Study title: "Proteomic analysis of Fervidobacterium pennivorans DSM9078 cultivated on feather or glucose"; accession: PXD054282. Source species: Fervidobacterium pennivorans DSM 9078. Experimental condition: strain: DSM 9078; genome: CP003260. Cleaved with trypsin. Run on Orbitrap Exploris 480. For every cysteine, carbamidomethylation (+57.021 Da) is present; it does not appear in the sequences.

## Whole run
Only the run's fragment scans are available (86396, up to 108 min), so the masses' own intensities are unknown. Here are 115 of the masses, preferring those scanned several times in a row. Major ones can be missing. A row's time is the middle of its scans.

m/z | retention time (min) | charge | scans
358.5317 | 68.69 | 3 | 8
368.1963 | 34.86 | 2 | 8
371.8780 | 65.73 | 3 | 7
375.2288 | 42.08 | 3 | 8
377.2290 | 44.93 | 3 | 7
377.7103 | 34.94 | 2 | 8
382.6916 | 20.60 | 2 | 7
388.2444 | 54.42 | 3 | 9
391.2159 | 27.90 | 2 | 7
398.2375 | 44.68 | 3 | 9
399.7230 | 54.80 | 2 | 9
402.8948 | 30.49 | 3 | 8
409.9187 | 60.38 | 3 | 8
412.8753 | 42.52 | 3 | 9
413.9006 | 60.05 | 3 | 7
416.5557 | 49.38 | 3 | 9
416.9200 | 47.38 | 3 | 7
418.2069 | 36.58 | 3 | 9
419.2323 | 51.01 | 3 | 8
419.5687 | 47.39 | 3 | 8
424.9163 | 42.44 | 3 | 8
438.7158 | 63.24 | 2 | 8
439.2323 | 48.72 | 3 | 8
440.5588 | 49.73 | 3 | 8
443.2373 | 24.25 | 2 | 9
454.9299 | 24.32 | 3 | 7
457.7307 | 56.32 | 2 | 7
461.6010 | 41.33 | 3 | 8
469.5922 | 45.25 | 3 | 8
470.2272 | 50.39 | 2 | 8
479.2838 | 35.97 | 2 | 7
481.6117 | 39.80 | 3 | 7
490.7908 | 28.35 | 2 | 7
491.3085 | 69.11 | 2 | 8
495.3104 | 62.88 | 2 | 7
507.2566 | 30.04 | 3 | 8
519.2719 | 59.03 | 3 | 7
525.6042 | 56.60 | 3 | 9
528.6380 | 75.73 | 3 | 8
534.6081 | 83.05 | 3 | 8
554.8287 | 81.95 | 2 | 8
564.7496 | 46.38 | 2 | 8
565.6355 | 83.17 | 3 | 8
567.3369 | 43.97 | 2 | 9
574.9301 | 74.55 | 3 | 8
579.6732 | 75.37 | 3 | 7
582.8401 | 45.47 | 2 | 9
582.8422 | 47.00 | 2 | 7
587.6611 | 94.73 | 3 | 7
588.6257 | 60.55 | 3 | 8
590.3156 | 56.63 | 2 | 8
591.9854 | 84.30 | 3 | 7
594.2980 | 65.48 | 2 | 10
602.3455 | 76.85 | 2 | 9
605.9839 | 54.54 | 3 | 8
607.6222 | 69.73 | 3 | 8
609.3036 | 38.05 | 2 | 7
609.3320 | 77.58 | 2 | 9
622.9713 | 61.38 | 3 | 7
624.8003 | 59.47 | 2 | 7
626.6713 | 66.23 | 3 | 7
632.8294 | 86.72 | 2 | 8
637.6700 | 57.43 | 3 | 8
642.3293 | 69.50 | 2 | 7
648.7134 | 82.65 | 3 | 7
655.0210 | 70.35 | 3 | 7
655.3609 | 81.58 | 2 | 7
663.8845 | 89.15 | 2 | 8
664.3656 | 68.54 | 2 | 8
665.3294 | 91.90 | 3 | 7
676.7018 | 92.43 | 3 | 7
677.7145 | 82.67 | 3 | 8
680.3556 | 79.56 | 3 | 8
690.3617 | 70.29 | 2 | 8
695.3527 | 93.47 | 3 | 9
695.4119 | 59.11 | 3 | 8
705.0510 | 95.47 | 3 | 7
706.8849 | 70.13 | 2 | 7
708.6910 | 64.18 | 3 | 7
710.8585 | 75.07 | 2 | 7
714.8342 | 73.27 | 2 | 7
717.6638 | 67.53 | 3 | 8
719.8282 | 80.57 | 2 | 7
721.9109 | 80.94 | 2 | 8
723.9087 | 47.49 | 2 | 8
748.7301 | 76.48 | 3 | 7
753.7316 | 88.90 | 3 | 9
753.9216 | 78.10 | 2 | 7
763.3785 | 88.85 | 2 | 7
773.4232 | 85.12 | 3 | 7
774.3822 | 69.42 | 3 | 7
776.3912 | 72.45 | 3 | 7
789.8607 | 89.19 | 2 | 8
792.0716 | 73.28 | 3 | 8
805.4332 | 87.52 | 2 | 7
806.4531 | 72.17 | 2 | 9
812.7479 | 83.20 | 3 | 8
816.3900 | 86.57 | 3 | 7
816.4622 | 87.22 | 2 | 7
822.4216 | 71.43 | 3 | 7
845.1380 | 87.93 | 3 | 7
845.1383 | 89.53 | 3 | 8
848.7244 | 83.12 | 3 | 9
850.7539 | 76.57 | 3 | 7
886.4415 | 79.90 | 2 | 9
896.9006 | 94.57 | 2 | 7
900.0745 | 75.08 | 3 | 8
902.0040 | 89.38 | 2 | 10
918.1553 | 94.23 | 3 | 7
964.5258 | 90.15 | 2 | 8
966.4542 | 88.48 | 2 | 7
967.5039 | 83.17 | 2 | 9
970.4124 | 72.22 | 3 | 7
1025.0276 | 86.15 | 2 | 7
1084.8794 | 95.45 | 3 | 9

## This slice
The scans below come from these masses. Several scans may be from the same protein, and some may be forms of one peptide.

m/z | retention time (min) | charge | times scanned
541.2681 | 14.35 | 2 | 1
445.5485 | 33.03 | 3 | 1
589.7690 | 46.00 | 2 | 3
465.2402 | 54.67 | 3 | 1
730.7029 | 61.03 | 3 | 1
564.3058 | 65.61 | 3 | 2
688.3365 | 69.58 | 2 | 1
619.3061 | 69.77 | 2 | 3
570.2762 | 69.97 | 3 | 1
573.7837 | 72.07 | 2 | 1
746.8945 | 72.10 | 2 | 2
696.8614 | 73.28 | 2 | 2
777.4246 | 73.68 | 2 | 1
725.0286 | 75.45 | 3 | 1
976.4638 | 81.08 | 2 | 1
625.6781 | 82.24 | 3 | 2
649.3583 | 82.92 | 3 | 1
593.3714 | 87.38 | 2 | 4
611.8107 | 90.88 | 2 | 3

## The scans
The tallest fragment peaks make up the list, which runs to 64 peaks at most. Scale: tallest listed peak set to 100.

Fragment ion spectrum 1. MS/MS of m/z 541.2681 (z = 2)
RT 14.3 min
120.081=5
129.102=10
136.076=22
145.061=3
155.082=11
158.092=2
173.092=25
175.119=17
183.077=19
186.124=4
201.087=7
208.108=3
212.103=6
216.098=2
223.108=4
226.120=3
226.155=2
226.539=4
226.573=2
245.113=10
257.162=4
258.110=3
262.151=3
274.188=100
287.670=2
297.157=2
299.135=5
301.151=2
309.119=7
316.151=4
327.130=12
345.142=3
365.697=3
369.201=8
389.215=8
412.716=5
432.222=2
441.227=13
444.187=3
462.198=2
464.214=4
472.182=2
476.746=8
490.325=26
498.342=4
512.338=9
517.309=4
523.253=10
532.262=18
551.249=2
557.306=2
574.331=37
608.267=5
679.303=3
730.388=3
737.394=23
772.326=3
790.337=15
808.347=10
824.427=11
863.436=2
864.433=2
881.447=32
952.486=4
Peptide call: EAGSYGKDVR
Reliability: 0.99
Also possible: none in contention
From: Serine--tRNA ligase (serS, H9U9M1)
Annotation: 136.076: immonium Y, 145.061: internal GS, 158.092: y1-NH3, 173.092: a2, 175.119: y1, 183.077: b2-H2O, 186.124: internal GK, 201.087: b2, 216.098: internal AGS, 257.162: y2-NH3, 258.110: b3, 274.188: y2, 287.670: y5++, 301.151: internal GKD, 327.130: b4-H2O, 345.142: b4, 369.201: y6++, 389.215: y3, 412.716: y7++, 432.222: y8-H2O++, 441.227: y8++, 464.214: internal YGKD, 476.746: y9++, 517.309: y4, 532.262: precursor-H2O++, 557.306: y5-NH3, 574.331: y5, 737.394: y6, 790.337: b8-H2O, 808.347: b8, 824.427: y7, 863.436: y8-H2O, 881.447: y8, 952.486: y9

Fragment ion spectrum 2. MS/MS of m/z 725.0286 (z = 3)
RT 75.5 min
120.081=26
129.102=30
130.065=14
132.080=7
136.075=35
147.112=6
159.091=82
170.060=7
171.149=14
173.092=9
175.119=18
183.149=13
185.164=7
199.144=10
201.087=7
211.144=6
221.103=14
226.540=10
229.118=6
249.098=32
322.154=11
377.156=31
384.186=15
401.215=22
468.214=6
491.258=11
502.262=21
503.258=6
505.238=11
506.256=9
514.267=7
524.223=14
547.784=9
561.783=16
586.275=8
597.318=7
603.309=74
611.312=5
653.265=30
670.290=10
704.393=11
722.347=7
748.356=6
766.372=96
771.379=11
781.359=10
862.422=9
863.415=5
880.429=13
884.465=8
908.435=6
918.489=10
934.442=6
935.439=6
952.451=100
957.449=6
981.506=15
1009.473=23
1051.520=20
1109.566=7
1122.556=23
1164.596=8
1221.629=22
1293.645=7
Peptide call: [Gln->pyro-Glu]-QHQFEKVELVWYTTPER
Reliability: 0.99
Also possible: none in contention
From: Serine--tRNA ligase (serS, H9U9M1)
Annotation: 120.081: immonium F, 136.075: immonium Y, 159.091: immonium W, 175.119: y1, 221.103: a2, 229.118: internal VE, 249.098: b2, 377.156: b3, 384.186: y3-NH3, 401.215: y3, 468.214: y7-NH3++, 502.262: y4, 505.238: b8++, 524.223: b4, 561.783: b9++, 603.309: y5, 611.312: b10++, 653.265: b5, 748.356: y6-H2O, 766.372: y6, 781.359: b6, 862.422: b7-H2O, 880.429: b7, 934.442: y7-H2O, 935.439: y7-H2O isotope, 952.451: y7, 1009.473: b8, 1051.520: y8, 1122.556: b9, 1164.596: y9, 1221.629: b10, 1293.645: y10

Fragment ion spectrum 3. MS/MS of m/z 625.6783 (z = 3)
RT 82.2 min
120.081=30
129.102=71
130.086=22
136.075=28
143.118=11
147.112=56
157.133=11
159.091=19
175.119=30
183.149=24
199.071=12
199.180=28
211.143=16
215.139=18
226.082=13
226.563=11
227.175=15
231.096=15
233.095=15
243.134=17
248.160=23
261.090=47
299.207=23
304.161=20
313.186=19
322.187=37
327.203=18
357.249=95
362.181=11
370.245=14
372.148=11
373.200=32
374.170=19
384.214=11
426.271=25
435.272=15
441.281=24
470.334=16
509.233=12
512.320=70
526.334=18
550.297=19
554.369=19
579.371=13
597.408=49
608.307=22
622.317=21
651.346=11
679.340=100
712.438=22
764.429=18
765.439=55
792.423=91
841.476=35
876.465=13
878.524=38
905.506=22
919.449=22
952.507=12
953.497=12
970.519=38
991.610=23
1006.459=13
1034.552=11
Peptide call: ALHIDEILEENQLPIK
Reliability: 0.99
Also possible: none in contention
From: Serine--tRNA ligase (serS, H9U9M1)
Annotation: 129.102: y1-H2O, 130.086: y1-NH3, 147.112: y1, 157.133: a2, 322.187: b3, 357.249: y3, 372.148: internal ENQ, 435.272: b4, 470.334: y4, 550.297: b5, 651.346: a6, 679.340: b6, 712.438: y6, 764.429: a7, 792.423: b7, 841.476: y7, 905.506: b8, 952.507: y8-H2O, 953.497: y8-NH3, 970.519: y8, 1034.552: b9

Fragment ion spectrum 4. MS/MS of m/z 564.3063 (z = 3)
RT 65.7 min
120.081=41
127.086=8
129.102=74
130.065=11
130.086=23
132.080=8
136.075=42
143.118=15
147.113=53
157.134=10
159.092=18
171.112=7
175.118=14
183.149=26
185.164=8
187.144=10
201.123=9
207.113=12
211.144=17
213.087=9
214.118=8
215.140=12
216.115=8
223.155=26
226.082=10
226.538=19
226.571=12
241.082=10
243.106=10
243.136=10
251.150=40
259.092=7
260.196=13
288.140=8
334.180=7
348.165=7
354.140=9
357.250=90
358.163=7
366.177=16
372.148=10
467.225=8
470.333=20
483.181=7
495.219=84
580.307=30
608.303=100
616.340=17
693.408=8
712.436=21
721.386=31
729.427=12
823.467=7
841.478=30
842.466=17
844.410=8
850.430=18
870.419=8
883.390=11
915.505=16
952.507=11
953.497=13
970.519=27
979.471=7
Against scan 3, the neutral mass is about 184.12 Da lighter. Recurring here: scan 3's y1, y3, y4, y6, y7 and y8. Shifted by that mass: scan 3's b4 to 251.150 (b2 here), b5 to 366.177 (b3 here), b6 to 495.219 (b4 here), b7 to 608.303 (b5 here), b8 to 721.386 (b6 here).
Peptide call: HIDEILEENQLPIK
Reliability: 0.99
Also possible: none in contention
From: Serine--tRNA ligase (serS, H9U9M1)
Annotation: 129.102: y1-H2O, 130.086: y1-NH3, 147.113: y1, 183.149: internal LP-CO, 211.144: internal LP, 215.140: internal EI-CO, 223.155: a2, 241.082: internal EE-H2O, 243.106: internal NQ, 243.136: internal EI, 251.150: b2, 259.092: internal EE, 260.196: y2, 348.165: b3-H2O, 354.140: internal ENQ-H2O, 357.250: y3, 358.163: internal IDE, 366.177: b3, 372.148: internal ENQ, 467.225: a4, 470.333: y4, 495.219: b4, 580.307: a5, 608.303: b5, 712.436: y6, 721.386: b6, 823.467: y7-H2O, 841.478: y7, 850.430: b7, 952.507: y8-H2O, 953.497: y8-NH3, 970.519: y8, 979.471: b8

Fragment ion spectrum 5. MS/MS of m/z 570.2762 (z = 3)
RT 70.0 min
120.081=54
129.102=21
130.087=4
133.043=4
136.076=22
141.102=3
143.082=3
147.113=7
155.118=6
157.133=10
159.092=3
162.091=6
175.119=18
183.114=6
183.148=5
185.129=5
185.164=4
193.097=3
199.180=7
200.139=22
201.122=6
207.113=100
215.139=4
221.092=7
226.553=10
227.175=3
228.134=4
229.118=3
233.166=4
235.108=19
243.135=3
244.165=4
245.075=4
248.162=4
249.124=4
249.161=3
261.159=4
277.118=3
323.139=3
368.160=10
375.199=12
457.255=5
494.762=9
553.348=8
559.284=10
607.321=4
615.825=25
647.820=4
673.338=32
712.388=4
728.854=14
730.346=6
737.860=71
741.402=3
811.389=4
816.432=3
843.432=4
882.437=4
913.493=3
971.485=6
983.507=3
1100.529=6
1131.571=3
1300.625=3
Peptide call: SFEDLEQLTRDAER
Reliability: 0.99
Also possible: none in contention
From: Serine--tRNA ligase (serS, H9U9M1)
Annotation: 120.081: immonium F, 175.119: y1, 201.122: internal DL-CO, 207.113: a2, 215.139: internal LT, 229.118: internal DL, 235.108: b2, 243.135: internal LE, 245.075: internal ED, 249.124: internal FE-CO, 277.118: internal FE, 375.199: y3, 494.762: y8++, 559.284: y9++, 615.825: y10++, 673.338: y11++, 728.854: y12-H2O++, 730.346: y6-NH3, 737.860: y12++, 811.389: y13++, 843.432: y7-NH3, 971.485: y8-NH3, 1100.529: y9-NH3

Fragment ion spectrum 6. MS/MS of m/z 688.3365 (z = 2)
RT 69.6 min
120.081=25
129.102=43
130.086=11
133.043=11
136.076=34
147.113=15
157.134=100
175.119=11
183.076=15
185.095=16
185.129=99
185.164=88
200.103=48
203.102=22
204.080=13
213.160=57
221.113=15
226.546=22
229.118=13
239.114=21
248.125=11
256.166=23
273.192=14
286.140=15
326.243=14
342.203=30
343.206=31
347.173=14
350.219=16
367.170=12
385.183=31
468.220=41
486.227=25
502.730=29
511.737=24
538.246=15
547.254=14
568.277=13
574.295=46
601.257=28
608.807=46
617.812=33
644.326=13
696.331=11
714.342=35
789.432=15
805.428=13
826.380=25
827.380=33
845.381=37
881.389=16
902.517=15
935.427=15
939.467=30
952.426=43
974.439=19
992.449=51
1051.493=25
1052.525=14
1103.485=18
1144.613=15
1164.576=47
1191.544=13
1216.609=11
Peptide call: ALAQFMLDTHTQ
Reliability: 0.99
Also possible: none in contention
From: Serine--tRNA ligase (serS, H9U9M1)
Annotation: 120.081: immonium F, 157.134: a2, 185.129: b2, 248.125: y2, 256.166: b3, 347.173: internal AQF, 367.170: y3-H2O, 385.183: y3, 468.220: y4-H2O, 486.227: y4, 601.257: y5, 644.326: b6-H2O, 696.331: y6-H2O, 714.342: y6, 845.381: y7, 974.439: y8-H2O, 992.449: y8, 1103.485: y9-NH3, 1191.544: y10

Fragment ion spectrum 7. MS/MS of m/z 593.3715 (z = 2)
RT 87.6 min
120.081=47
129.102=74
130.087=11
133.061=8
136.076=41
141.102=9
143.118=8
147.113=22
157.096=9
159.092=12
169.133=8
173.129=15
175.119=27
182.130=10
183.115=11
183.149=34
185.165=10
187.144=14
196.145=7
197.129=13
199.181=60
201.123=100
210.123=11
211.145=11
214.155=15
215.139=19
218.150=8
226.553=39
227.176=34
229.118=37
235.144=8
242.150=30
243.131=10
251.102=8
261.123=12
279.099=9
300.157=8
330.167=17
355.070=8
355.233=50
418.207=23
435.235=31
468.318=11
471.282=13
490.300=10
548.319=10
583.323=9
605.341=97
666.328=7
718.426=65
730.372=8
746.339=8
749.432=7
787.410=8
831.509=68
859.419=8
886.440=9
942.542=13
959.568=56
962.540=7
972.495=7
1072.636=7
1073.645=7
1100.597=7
Peptide call: ILQLLGLPYR
Reliability: 0.99
Also possible: none in contention
From: Serine--tRNA ligase (serS, H9U9M1)
Annotation: 136.076: immonium Y, 175.119: y1, 183.149: internal LP-CO, 199.181: a2, 211.145: internal LP, 214.155: internal LQ-CO, 227.176: b2, 242.150: internal LQ, 261.123: internal PY, 355.233: b3, 418.207: y3-NH3, 435.235: y3, 468.318: b4, 548.319: y4, 605.341: y5, 718.426: y6, 831.509: y7, 942.542: y8-NH3, 959.568: y8

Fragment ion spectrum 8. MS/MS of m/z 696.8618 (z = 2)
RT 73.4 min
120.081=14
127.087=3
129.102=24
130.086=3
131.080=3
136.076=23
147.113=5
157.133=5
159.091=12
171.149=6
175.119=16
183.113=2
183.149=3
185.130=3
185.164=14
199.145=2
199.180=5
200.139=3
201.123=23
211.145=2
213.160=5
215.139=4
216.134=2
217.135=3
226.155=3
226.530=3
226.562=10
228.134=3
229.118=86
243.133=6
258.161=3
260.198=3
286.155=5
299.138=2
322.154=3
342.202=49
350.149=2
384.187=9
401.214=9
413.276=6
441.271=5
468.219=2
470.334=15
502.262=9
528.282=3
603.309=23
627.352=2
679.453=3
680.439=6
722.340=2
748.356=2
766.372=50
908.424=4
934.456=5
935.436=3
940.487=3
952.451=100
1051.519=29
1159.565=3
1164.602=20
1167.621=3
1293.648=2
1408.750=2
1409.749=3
Against scan 2, this peptide measures about 780.35 Da lighter. Recurring here: scan 2's y3, y4, y5, y6, y7, y8, y9 and y10. Shifted by that mass: scan 2's b8 to 229.118 (b2 here), b9 to 342.202 (b3 here), b10 to 441.271 (b4 here).
Peptide call: VELVWYTTPER
Reliability: 0.99
Also possible: none in contention
From: Serine--tRNA ligase (serS, H9U9M1)
Annotation: 136.076: immonium Y, 159.091: immonium W, 175.119: y1, 185.164: internal LV-CO, 201.123: a2, 213.160: internal LV, 215.139: internal EL-CO, 229.118: b2, 243.133: internal EL, 258.161: internal VW-CO, 286.155: internal VW, 322.154: internal WY-CO, 342.202: b3, 350.149: internal WY, 384.187: y3-NH3, 401.214: y3, 413.276: a4, 441.271: b4, 468.219: y7-NH3++, 502.262: y4, 528.282: internal ELVW, 603.309: y5, 627.352: b5, 748.356: y6-H2O, 766.372: y6, 952.451: y7, 1051.519: y8, 1164.602: y9, 1293.648: y10

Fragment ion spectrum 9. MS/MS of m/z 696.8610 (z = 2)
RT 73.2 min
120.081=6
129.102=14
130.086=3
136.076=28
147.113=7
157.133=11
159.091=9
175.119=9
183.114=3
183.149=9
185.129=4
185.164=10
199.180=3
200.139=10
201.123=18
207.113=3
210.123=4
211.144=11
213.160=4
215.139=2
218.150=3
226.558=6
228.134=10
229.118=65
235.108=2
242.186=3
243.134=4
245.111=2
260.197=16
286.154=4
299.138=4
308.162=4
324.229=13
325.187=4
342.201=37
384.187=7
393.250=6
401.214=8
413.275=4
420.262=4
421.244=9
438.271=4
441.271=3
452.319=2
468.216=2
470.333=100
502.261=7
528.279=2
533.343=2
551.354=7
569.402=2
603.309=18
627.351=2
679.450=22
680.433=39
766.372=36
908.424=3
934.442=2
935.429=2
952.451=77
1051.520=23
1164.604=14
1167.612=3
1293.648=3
Same precursor as scan 8 and at about the same time. Recurring here: scan 8's y3, y4, y5, y6, y7, y8, y9 and y10.
Peptide call: VELVWYTTPER
Reliability: 0.99
Also possible: none in contention
From: Serine--tRNA ligase (serS, H9U9M1)
Annotation: 136.076: immonium Y, 159.091: immonium W, 175.119: y1, 185.164: internal LV-CO, 201.123: a2, 213.160: internal LV, 215.139: internal EL-CO, 229.118: b2, 243.134: internal EL, 286.154: y2-H2O, 342.201: b3, 384.187: y3-NH3, 401.214: y3, 413.275: a4, 441.271: b4, 468.216: y7-NH3++, 502.261: y4, 528.279: internal ELVW, 603.309: y5, 627.351: b5, 766.372: y6, 934.442: y7-H2O, 935.429: y7-NH3, 952.451: y7, 1051.520: y8, 1164.604: y9, 1293.648: y10

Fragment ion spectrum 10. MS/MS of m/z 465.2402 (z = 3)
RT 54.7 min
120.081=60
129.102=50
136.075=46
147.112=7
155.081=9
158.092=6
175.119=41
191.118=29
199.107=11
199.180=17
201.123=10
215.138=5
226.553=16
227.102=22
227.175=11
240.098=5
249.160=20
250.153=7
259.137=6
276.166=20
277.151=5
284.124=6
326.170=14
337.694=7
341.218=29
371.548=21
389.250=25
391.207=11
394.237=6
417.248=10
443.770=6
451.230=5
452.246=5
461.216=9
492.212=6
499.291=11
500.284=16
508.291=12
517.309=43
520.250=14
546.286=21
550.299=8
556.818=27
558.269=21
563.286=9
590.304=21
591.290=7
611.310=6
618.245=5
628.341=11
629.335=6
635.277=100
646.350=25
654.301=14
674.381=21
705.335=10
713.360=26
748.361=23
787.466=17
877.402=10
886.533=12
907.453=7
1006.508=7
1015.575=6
Peptide call: RSFEDLEQLTR
Reliability: 0.99
Also possible: none in contention
From: Serine--tRNA ligase (serS, H9U9M1)
Annotation: 120.081: immonium F, 158.092: y1-NH3, 175.119: y1, 215.138: internal LT, 250.153: y4-H2O++, 259.137: y2-NH3, 276.166: y2, 389.250: y3, 391.207: b3, 500.284: y4-NH3, 517.309: y4, 520.250: b4, 618.245: b5-NH3, 628.341: y5-H2O, 635.277: b5, 646.350: y5, 748.361: b6, 877.402: b7

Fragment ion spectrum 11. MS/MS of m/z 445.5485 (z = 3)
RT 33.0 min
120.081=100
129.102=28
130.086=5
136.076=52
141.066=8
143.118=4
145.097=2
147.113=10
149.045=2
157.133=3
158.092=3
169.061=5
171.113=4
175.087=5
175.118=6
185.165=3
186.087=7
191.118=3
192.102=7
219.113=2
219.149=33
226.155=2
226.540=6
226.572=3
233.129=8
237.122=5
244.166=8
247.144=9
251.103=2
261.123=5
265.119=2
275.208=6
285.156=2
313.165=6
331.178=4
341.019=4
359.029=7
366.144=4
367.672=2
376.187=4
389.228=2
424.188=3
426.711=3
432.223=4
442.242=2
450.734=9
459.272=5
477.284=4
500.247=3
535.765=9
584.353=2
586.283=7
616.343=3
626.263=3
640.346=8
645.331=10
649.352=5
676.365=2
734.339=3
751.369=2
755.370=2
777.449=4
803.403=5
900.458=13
Peptide call: YTAFTPCYRR
Reliability: 0.99
Also possible: none in contention
From: Serine--tRNA ligase (serS, H9U9M1)
Annotation: 120.081: immonium F, 136.076: immonium Y, 158.092: y1-NH3, 175.118: y1, 191.118: internal AF-CO, 219.113: internal AF, 237.122: a2, 265.119: b2, 367.672: y5-NH3++, 376.187: y5++, 426.711: y6++, 500.247: y7++, 535.765: y8++, 586.283: y9++, 734.339: y5-NH3, 751.369: y5

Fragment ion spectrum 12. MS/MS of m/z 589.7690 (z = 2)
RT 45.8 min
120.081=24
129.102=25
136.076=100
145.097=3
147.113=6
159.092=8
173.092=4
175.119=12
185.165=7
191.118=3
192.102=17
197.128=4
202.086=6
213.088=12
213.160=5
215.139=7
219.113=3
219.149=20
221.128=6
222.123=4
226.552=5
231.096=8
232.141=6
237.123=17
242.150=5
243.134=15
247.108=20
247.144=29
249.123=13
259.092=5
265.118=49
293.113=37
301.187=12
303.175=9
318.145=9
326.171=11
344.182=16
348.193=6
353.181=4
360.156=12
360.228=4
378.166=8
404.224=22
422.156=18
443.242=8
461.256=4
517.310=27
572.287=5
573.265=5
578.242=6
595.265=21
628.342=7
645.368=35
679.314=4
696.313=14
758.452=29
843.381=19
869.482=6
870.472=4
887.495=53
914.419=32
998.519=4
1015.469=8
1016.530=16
Relative to scan 11, the neutral mass is about 156.10 Da lighter. The peaks in common include scan 11's b2 and y1. Shifted by that mass: that scan's y5 to 595.265 (y4 here).
Peptide call: YTAFTPCYR
Reliability: 0.99
Also possible: none in contention
From: Serine--tRNA ligase (serS, H9U9M1)
Annotation: 120.081: immonium F, 136.076: immonium Y, 175.119: y1, 237.123: a2, 247.108: b2-H2O, 265.118: b2, 318.145: b3-H2O, 578.242: y4-NH3, 595.265: y4, 696.313: y5, 843.381: y6, 914.419: y7, 1015.469: y8
Another precursor seems to contribute: YEELQITAGR/2 at m/z 590.30, with 232.141: y2, 293.113: b2, 303.175: y3, 404.224: y4, 422.156: b3, 517.310: y5, 645.368: y6, 758.452: y7, 887.495: y8, 1016.530: y9

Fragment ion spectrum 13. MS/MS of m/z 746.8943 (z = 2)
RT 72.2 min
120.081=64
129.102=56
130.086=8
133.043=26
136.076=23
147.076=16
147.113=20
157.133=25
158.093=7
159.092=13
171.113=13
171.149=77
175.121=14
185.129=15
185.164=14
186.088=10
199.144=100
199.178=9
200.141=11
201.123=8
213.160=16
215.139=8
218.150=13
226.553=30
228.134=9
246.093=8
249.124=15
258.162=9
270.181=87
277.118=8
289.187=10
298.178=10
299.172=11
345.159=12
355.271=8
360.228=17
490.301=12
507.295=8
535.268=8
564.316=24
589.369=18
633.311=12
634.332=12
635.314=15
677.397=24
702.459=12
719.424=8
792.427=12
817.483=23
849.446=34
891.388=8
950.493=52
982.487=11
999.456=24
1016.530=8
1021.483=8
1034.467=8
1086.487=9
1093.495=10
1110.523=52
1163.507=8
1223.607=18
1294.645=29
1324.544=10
Peptide call: VVALCTGDLGFAAAK
Reliability: 0.99
Also possible: none in contention
From: Serine--tRNA ligase (serS, H9U9M1)
Annotation: 120.081: immonium F, 129.102: y1-H2O, 130.086: y1-NH3, 133.043: immonium C(cam), 147.113: y1, 157.133: internal AL-CO, 171.113: internal VA, 171.149: a2, 185.129: internal AL, 199.144: b2, 200.141: y2-H2O, 201.123: y2-NH3, 218.150: y2, 270.181: b3, 289.187: y3, 345.159: internal ALC, 360.228: y4, 507.295: y5, 564.316: y6, 677.397: y7, 792.427: y8, 849.446: y9, 950.493: y10, 1093.495: y11-NH3, 1110.523: y11, 1223.607: y12, 1294.645: y13

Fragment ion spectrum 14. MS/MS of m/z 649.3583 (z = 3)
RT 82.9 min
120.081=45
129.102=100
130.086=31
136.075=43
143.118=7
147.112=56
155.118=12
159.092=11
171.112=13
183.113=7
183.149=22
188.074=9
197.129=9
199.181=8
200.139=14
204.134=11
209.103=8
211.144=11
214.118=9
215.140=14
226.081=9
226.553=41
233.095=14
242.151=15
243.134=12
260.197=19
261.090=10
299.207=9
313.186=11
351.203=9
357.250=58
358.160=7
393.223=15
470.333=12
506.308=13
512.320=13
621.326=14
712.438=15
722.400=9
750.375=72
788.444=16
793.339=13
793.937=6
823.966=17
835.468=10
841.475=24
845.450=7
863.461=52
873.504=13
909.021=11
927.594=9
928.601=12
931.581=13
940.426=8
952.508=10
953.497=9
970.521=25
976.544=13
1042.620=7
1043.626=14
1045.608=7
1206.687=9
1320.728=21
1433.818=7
Against scan 3, this peptide measures about 71.04 Da heavier. Recurring here: scan 3's y1, y3, y4, y6, y7 and y8. Moved by the same mass: that scan's b3 to 393.223 (b4 here), b4 to 506.308 (b5 here), b6 to 750.375 (b7 here), b7 to 863.461 (b8 here), b8 to 976.544 (b9 here).
Peptide call: AALHIDEILEENQLPIK
Reliability: 0.99
Also possible: none in contention
From: Serine--tRNA ligase (serS, H9U9M1)
Annotation: 129.102: y1-H2O, 130.086: y1-NH3, 147.112: y1, 260.197: y2, 357.250: y3, 358.160: internal IDE, 393.223: b4, 470.333: y4, 506.308: b5, 712.438: y6, 750.375: b7, 835.468: a8, 841.475: y7, 845.450: b8-H2O, 863.461: b8, 952.508: y8-H2O, 953.497: y8-NH3, 970.521: y8, 976.544: b9

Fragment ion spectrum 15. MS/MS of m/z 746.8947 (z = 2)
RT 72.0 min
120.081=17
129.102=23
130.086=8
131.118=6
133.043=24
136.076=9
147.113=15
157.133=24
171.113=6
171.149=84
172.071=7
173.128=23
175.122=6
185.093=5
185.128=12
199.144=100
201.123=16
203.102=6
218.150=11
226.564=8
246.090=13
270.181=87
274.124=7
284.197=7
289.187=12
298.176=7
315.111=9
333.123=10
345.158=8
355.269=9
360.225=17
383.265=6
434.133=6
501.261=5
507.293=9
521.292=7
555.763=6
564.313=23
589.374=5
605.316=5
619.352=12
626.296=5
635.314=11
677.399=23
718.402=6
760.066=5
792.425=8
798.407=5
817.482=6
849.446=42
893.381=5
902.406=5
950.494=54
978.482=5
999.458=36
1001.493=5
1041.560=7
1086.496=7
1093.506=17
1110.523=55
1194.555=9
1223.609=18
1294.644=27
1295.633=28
Same precursor as scan 13 and at about the same time. Shared peaks include scan 13's y6, y7, y8, y9, y10, y11, y12 and y13.
Peptide call: VVALCTGDLGFAAAK
Reliability: 0.99
Also possible: none in contention
From: Serine--tRNA ligase (serS, H9U9M1)
Annotation: 120.081: immonium F, 129.102: y1-H2O, 130.086: y1-NH3, 133.043: immonium C(cam), 147.113: y1, 157.133: internal AL-CO, 171.113: internal VA, 171.149: a2, 185.128: internal AL, 199.144: b2, 201.123: y2-NH3, 218.150: y2, 270.181: b3, 274.124: internal LC, 284.197: internal VAL, 289.187: y3, 345.158: internal ALC, 355.269: a4, 360.225: y4, 383.265: b4, 434.133: internal CTGD, 507.293: y5, 555.763: y11++, 564.313: y6, 677.399: y7, 792.425: y8, 849.446: y9, 950.494: y10, 1093.506: y11-NH3, 1110.523: y11, 1223.609: y12, 1294.644: y13

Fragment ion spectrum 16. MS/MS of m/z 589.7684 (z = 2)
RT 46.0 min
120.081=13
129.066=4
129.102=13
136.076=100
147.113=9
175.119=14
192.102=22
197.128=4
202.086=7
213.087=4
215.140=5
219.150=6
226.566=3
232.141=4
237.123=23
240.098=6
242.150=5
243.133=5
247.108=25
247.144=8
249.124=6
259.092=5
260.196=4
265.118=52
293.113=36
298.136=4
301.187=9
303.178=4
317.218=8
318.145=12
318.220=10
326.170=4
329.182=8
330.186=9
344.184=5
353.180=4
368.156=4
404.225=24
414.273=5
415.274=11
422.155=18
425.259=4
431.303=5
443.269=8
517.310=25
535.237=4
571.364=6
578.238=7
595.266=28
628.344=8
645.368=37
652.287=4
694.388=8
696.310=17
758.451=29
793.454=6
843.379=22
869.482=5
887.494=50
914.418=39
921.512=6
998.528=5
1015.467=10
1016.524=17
Same precursor as scan 12 and at about the same time. The peaks in common include that scan's b2, y1, y4, y5, y6, y7 and y8.
Peptide call: YTAFTPCYR
Reliability: 0.99
Also possible: none in contention
From: Serine--tRNA ligase (serS, H9U9M1)
Annotation: 120.081: immonium F, 136.076: immonium Y, 175.119: y1, 237.123: a2, 247.108: b2-H2O, 249.124: internal FT, 265.118: b2, 298.136: y4++, 318.145: b3-H2O, 578.238: y4-NH3, 595.266: y4, 696.310: y5, 843.379: y6, 914.418: y7, 1015.467: y8
Another precursor seems to contribute: YEELQITAGR/2 at m/z 590.30, with 232.141: y2, 293.113: b2, 303.178: y3, 404.225: y4, 422.155: b3, 517.310: y5, 535.237: b4, 645.368: y6, 758.451: y7, 887.494: y8

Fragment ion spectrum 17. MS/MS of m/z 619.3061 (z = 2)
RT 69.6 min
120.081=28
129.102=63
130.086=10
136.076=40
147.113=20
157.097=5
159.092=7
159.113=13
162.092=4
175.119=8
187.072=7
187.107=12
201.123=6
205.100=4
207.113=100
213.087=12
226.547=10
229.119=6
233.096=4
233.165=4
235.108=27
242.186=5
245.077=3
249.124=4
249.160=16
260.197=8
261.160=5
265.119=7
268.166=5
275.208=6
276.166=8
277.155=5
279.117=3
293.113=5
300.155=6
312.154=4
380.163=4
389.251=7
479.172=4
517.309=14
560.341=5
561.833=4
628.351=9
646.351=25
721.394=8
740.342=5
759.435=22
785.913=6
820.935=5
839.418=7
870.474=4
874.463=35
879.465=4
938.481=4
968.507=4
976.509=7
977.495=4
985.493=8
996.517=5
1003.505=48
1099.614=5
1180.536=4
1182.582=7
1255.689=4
Against scan 10, the neutral mass is about 156.10 Da lighter. Shared peaks include scan 10's y1, y2, y3, y4 and y5. Moved by the same mass: scan 10's b3 to 235.108 (b2 here), b5 to 479.172 (b4 here).
Peptide call: SFEDLEQLTR
Reliability: 0.99
Also possible: none in contention
From: Serine--tRNA ligase (serS, H9U9M1)
Annotation: 120.081: immonium F, 175.119: y1, 201.123: internal DL-CO, 207.113: a2, 229.119: internal DL, 235.108: b2, 245.077: internal ED, 276.166: y2, 389.251: y3, 479.172: b4, 517.309: y4, 646.351: y5, 759.435: y6, 874.463: y7, 985.493: y8-H2O, 1003.505: y8

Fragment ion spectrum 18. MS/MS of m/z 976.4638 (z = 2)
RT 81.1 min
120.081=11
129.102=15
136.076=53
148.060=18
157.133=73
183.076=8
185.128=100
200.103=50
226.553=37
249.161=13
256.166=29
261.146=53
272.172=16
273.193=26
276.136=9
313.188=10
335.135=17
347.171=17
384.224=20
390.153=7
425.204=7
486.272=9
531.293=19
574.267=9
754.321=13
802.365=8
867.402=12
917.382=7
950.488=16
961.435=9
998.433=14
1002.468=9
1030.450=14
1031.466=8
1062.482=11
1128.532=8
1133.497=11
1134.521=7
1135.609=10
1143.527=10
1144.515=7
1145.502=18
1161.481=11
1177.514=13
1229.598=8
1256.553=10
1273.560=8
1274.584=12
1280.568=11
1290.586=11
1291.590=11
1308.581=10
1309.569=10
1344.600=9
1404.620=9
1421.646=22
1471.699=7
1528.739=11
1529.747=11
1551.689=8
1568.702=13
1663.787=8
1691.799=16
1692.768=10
Relative to scan 6, the neutral mass is about 576.25 Da heavier. Shared peaks include that scan's b2 and b3. Moved by the same mass: scan 6's y3 to 961.435 (y8 here), y4 to 1062.482 (y9 here), y5 to 1177.514 (y10 here), y6 to 1290.586 (y11 here), y7 to 1421.646 (y12 here).
Peptide call: ALAQFMLDTHTQNGYIE
Reliability: 0.99
Also possible: none in contention
From: Serine--tRNA ligase (serS, H9U9M1)
Annotation: 120.081: immonium F, 136.076: immonium Y, 148.060: y1, 157.133: a2, 185.128: b2, 200.103: internal AQ, 256.166: b3, 261.146: y2, 276.136: internal QF, 313.188: internal LAQ, 335.135: internal NGY, 347.171: internal AQF, 384.224: b4, 531.293: b5, 961.435: y8, 1062.482: y9, 1177.514: y10, 1229.598: b11, 1273.560: y11-NH3, 1290.586: y11, 1291.590: y11 isotope, 1404.620: y12-NH3, 1421.646: y12, 1471.699: b13, 1528.739: b14, 1529.747: b14 isotope, 1551.689: y13-NH3, 1568.702: y13, 1663.787: a15, 1691.799: b15

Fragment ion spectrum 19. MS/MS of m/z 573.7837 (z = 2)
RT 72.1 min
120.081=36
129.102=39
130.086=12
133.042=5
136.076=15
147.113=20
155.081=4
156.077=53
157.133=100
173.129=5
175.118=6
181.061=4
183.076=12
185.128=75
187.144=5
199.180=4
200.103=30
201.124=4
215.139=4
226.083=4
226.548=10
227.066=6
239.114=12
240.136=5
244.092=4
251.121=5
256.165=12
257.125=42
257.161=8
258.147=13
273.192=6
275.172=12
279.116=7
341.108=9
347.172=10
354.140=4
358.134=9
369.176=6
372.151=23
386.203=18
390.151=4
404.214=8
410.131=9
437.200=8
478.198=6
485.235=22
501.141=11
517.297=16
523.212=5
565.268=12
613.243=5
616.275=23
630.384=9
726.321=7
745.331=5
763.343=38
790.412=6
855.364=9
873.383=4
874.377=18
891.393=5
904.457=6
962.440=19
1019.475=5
Compared with scan 6, the neutral mass is about 229.11 Da lighter. The peaks in common include that scan's b2 and b3. Moved by the same mass: that scan's y3 to 156.077 (y1 here), y4 to 257.125 (y2 here), y5 to 372.151 (y3 here), y6 to 485.235 (y4 here), y7 to 616.275 (y5 here).
Peptide call: ALAQFMLDTH
Reliability: 0.99
Also possible: none in contention
From: Serine--tRNA ligase (serS, H9U9M1)
Annotation: 120.081: immonium F, 156.077: y1, 157.133: a2, 185.128: b2, 200.103: internal AQ, 239.114: y2-H2O, 251.121: internal FM-CO, 256.165: b3, 257.125: y2, 279.116: internal FM, 347.172: internal AQF, 354.140: y3-H2O, 372.151: y3, 437.200: y7-H2O++, 485.235: y4, 565.268: precursor-NH3++, 616.275: y5, 745.331: y6-H2O, 763.343: y6, 873.383: y7-H2O, 874.377: y7-NH3, 891.393: y7, 962.440: y8

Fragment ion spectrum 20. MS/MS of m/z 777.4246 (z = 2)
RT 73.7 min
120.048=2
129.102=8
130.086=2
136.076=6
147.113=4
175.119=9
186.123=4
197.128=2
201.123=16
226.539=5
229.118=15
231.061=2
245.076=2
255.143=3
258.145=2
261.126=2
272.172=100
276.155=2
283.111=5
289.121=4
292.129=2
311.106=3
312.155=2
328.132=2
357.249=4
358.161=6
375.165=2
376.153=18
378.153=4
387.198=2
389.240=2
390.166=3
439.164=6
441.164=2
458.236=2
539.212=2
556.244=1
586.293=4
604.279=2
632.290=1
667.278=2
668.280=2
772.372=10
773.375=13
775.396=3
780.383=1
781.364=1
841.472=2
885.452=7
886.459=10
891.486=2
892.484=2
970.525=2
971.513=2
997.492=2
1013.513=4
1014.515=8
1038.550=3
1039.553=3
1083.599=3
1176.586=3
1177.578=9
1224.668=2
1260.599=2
Against scan 4, this peptide measures about 137.06 Da lighter. The peaks in common include scan 4's y1, y3, y7 and y8. Shifted by that mass: that scan's b3 to 229.118 (b2 here), b4 to 358.161 (b3 here).
Peptide call: IDEILEENQLPIK
Reliability: 0.90
Also possible: none in contention
From: Serine--tRNA ligase (serS, H9U9M1)
Annotation: 129.102: y1-H2O, 130.086: y1-NH3, 147.113: y1, 201.123: a2, 229.118: b2, 357.249: y3, 358.161: b3, 841.472: y7, 970.525: y8, 1083.599: y9

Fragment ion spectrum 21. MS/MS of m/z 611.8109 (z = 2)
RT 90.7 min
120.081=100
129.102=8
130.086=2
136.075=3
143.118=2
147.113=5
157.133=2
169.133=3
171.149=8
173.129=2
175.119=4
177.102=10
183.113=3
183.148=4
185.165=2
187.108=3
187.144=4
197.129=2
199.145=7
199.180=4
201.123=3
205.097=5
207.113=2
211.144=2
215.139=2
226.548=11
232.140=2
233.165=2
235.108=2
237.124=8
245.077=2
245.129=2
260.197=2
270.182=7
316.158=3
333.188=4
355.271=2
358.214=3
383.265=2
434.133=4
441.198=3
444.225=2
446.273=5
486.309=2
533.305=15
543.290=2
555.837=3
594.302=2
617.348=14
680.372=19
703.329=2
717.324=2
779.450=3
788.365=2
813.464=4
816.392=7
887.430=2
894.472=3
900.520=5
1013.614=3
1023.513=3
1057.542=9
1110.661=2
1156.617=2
Against scan 13, the neutral mass is about 270.17 Da lighter. Shared peaks include that scan's b2 and b3. Shifted by that mass: scan 13's y5 to 237.124 (y2 here).
Peptide call: VVALCTGDLGFA
Reliability: 0.80
Also possible: something else (0.20)
From: Serine--tRNA ligase (serS, H9U9M1), if the peptide is right
Annotation: 120.081: immonium F, 171.149: a2, 199.145: b2, 237.124: y2, 270.182: b3, 355.271: a4, 383.265: b4, 434.133: internal CTGD, 444.225: internal VALC, 816.392: b8

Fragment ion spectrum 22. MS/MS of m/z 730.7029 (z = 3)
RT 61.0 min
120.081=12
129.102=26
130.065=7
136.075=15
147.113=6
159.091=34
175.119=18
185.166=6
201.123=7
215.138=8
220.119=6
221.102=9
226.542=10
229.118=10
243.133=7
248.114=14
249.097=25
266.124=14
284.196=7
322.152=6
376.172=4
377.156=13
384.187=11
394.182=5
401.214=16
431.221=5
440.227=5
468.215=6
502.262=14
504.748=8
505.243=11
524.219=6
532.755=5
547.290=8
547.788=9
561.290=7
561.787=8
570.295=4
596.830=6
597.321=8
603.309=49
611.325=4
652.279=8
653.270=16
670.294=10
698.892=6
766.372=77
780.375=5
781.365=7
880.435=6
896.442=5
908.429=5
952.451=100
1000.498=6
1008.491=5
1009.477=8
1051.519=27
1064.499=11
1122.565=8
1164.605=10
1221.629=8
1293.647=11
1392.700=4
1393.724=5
Compared with scan 2, the neutral mass is about 17.02 Da heavier. Shared peaks include scan 2's y3, y4, y5, y6, y7, y8, y9 and y10. Shifted by that mass, divided by the ion's charge: that scan's b2 to 266.124, b3 to 394.182, b5 to 670.294, b9++ to 570.295.
Peptide call: QHQFEKVELVWYTTPER
Reliability: 0.99
Also possible: none in contention
From: Serine--tRNA ligase (serS, H9U9M1)
Annotation: 120.081: immonium F, 136.075: immonium Y, 159.091: immonium W, 175.119: y1, 201.123: internal VE-CO, 215.138: internal EL-CO, 229.118: internal VE, 243.133: internal EL, 248.114: b2-H2O, 249.097: b2-NH3, 266.124: b2, 376.172: b3-H2O, 377.156: b3-NH3, 384.187: y3-NH3, 394.182: b3, 401.214: y3, 440.227: b7-H2O++, 468.215: y7-NH3++, 502.262: y4, 504.748: b8-H2O++, 505.243: b8-NH3++, 524.219: b4-NH3, 561.290: b9-H2O++, 561.787: b9-NH3++, 570.295: b9++, 603.309: y5, 652.279: b5-H2O, 653.270: b5-NH3, 670.294: b5, 766.372: y6, 780.375: b6-H2O, 781.365: b6-NH3, 880.435: b7-NH3, 952.451: y7, 1008.491: b16++, 1009.477: b8-NH3, 1051.519: y8, 1122.565: b9-NH3, 1164.605: y9, 1221.629: b10-NH3, 1293.647: y10

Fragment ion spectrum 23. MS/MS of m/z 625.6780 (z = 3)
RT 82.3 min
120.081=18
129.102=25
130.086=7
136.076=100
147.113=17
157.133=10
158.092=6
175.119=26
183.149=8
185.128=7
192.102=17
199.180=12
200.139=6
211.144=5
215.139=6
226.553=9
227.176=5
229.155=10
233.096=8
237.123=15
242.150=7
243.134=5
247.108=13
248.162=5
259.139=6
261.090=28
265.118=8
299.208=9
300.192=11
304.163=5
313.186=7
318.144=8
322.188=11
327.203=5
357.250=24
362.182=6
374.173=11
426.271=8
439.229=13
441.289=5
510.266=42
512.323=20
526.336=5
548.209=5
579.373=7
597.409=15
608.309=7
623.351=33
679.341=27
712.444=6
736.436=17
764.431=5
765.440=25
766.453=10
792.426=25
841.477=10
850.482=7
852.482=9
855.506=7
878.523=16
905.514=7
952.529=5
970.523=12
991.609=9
The same precursor as scan 3 and at about the same time. The peaks in common include that scan's b3, b6, b7, b8, y1, y3, y7 and y8.
Peptide call: ALHIDEILEENQLPIK
Reliability: 0.99
Also possible: none in contention
From: Serine--tRNA ligase (serS, H9U9M1)
Annotation: 129.102: y1-H2O, 130.086: y1-NH3, 147.113: y1, 157.133: a2, 185.128: b2, 322.188: b3, 357.250: y3, 679.341: b6, 764.431: a7, 792.426: b7, 841.477: y7, 905.514: b8, 970.523: y8

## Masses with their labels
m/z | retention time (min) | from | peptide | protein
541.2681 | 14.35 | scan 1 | EAGSYGKDVR | serS
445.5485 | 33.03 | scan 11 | YTAFTPCYRR | serS
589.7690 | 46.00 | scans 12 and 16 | YTAFTPCYR | serS
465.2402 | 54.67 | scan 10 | RSFEDLEQLTR | serS
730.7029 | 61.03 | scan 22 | QHQFEKVELVWYTTPER | serS
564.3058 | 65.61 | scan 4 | HIDEILEENQLPIK | serS
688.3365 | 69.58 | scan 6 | ALAQFMLDTHTQ | serS
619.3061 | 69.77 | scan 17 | SFEDLEQLTR | serS
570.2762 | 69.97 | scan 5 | SFEDLEQLTRDAER | serS
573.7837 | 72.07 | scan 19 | ALAQFMLDTH | serS
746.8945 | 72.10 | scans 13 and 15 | VVALCTGDLGFAAAK | serS
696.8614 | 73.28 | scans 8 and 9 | VELVWYTTPER | serS
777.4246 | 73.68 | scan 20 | IDEILEENQLPIK | serS
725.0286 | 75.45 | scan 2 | [Gln->pyro-Glu]-QHQFEKVELVWYTTPER | serS
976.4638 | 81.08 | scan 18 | ALAQFMLDTHTQNGYIE | serS
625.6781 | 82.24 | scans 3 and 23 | ALHIDEILEENQLPIK | serS
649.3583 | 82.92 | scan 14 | AALHIDEILEENQLPIK | serS
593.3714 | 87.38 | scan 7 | ILQLLGLPYR | serS
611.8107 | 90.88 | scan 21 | VVALCTGDLGFA (uncertain) | serS, if the peptide is right

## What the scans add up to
- Scans 1, 2, 3, 4, 5, 6, 7, 8, 9, 10, 11, 12, 13, 14, 15, 16, 17, 18, 19, 20, 22 and 23: 17 peptides of Serine--tRNA ligase (serS, H9U9M1). These scans cover residues 178-194, 238-274 and 279-334 of its 426 residues. Scan 21 may belong here too.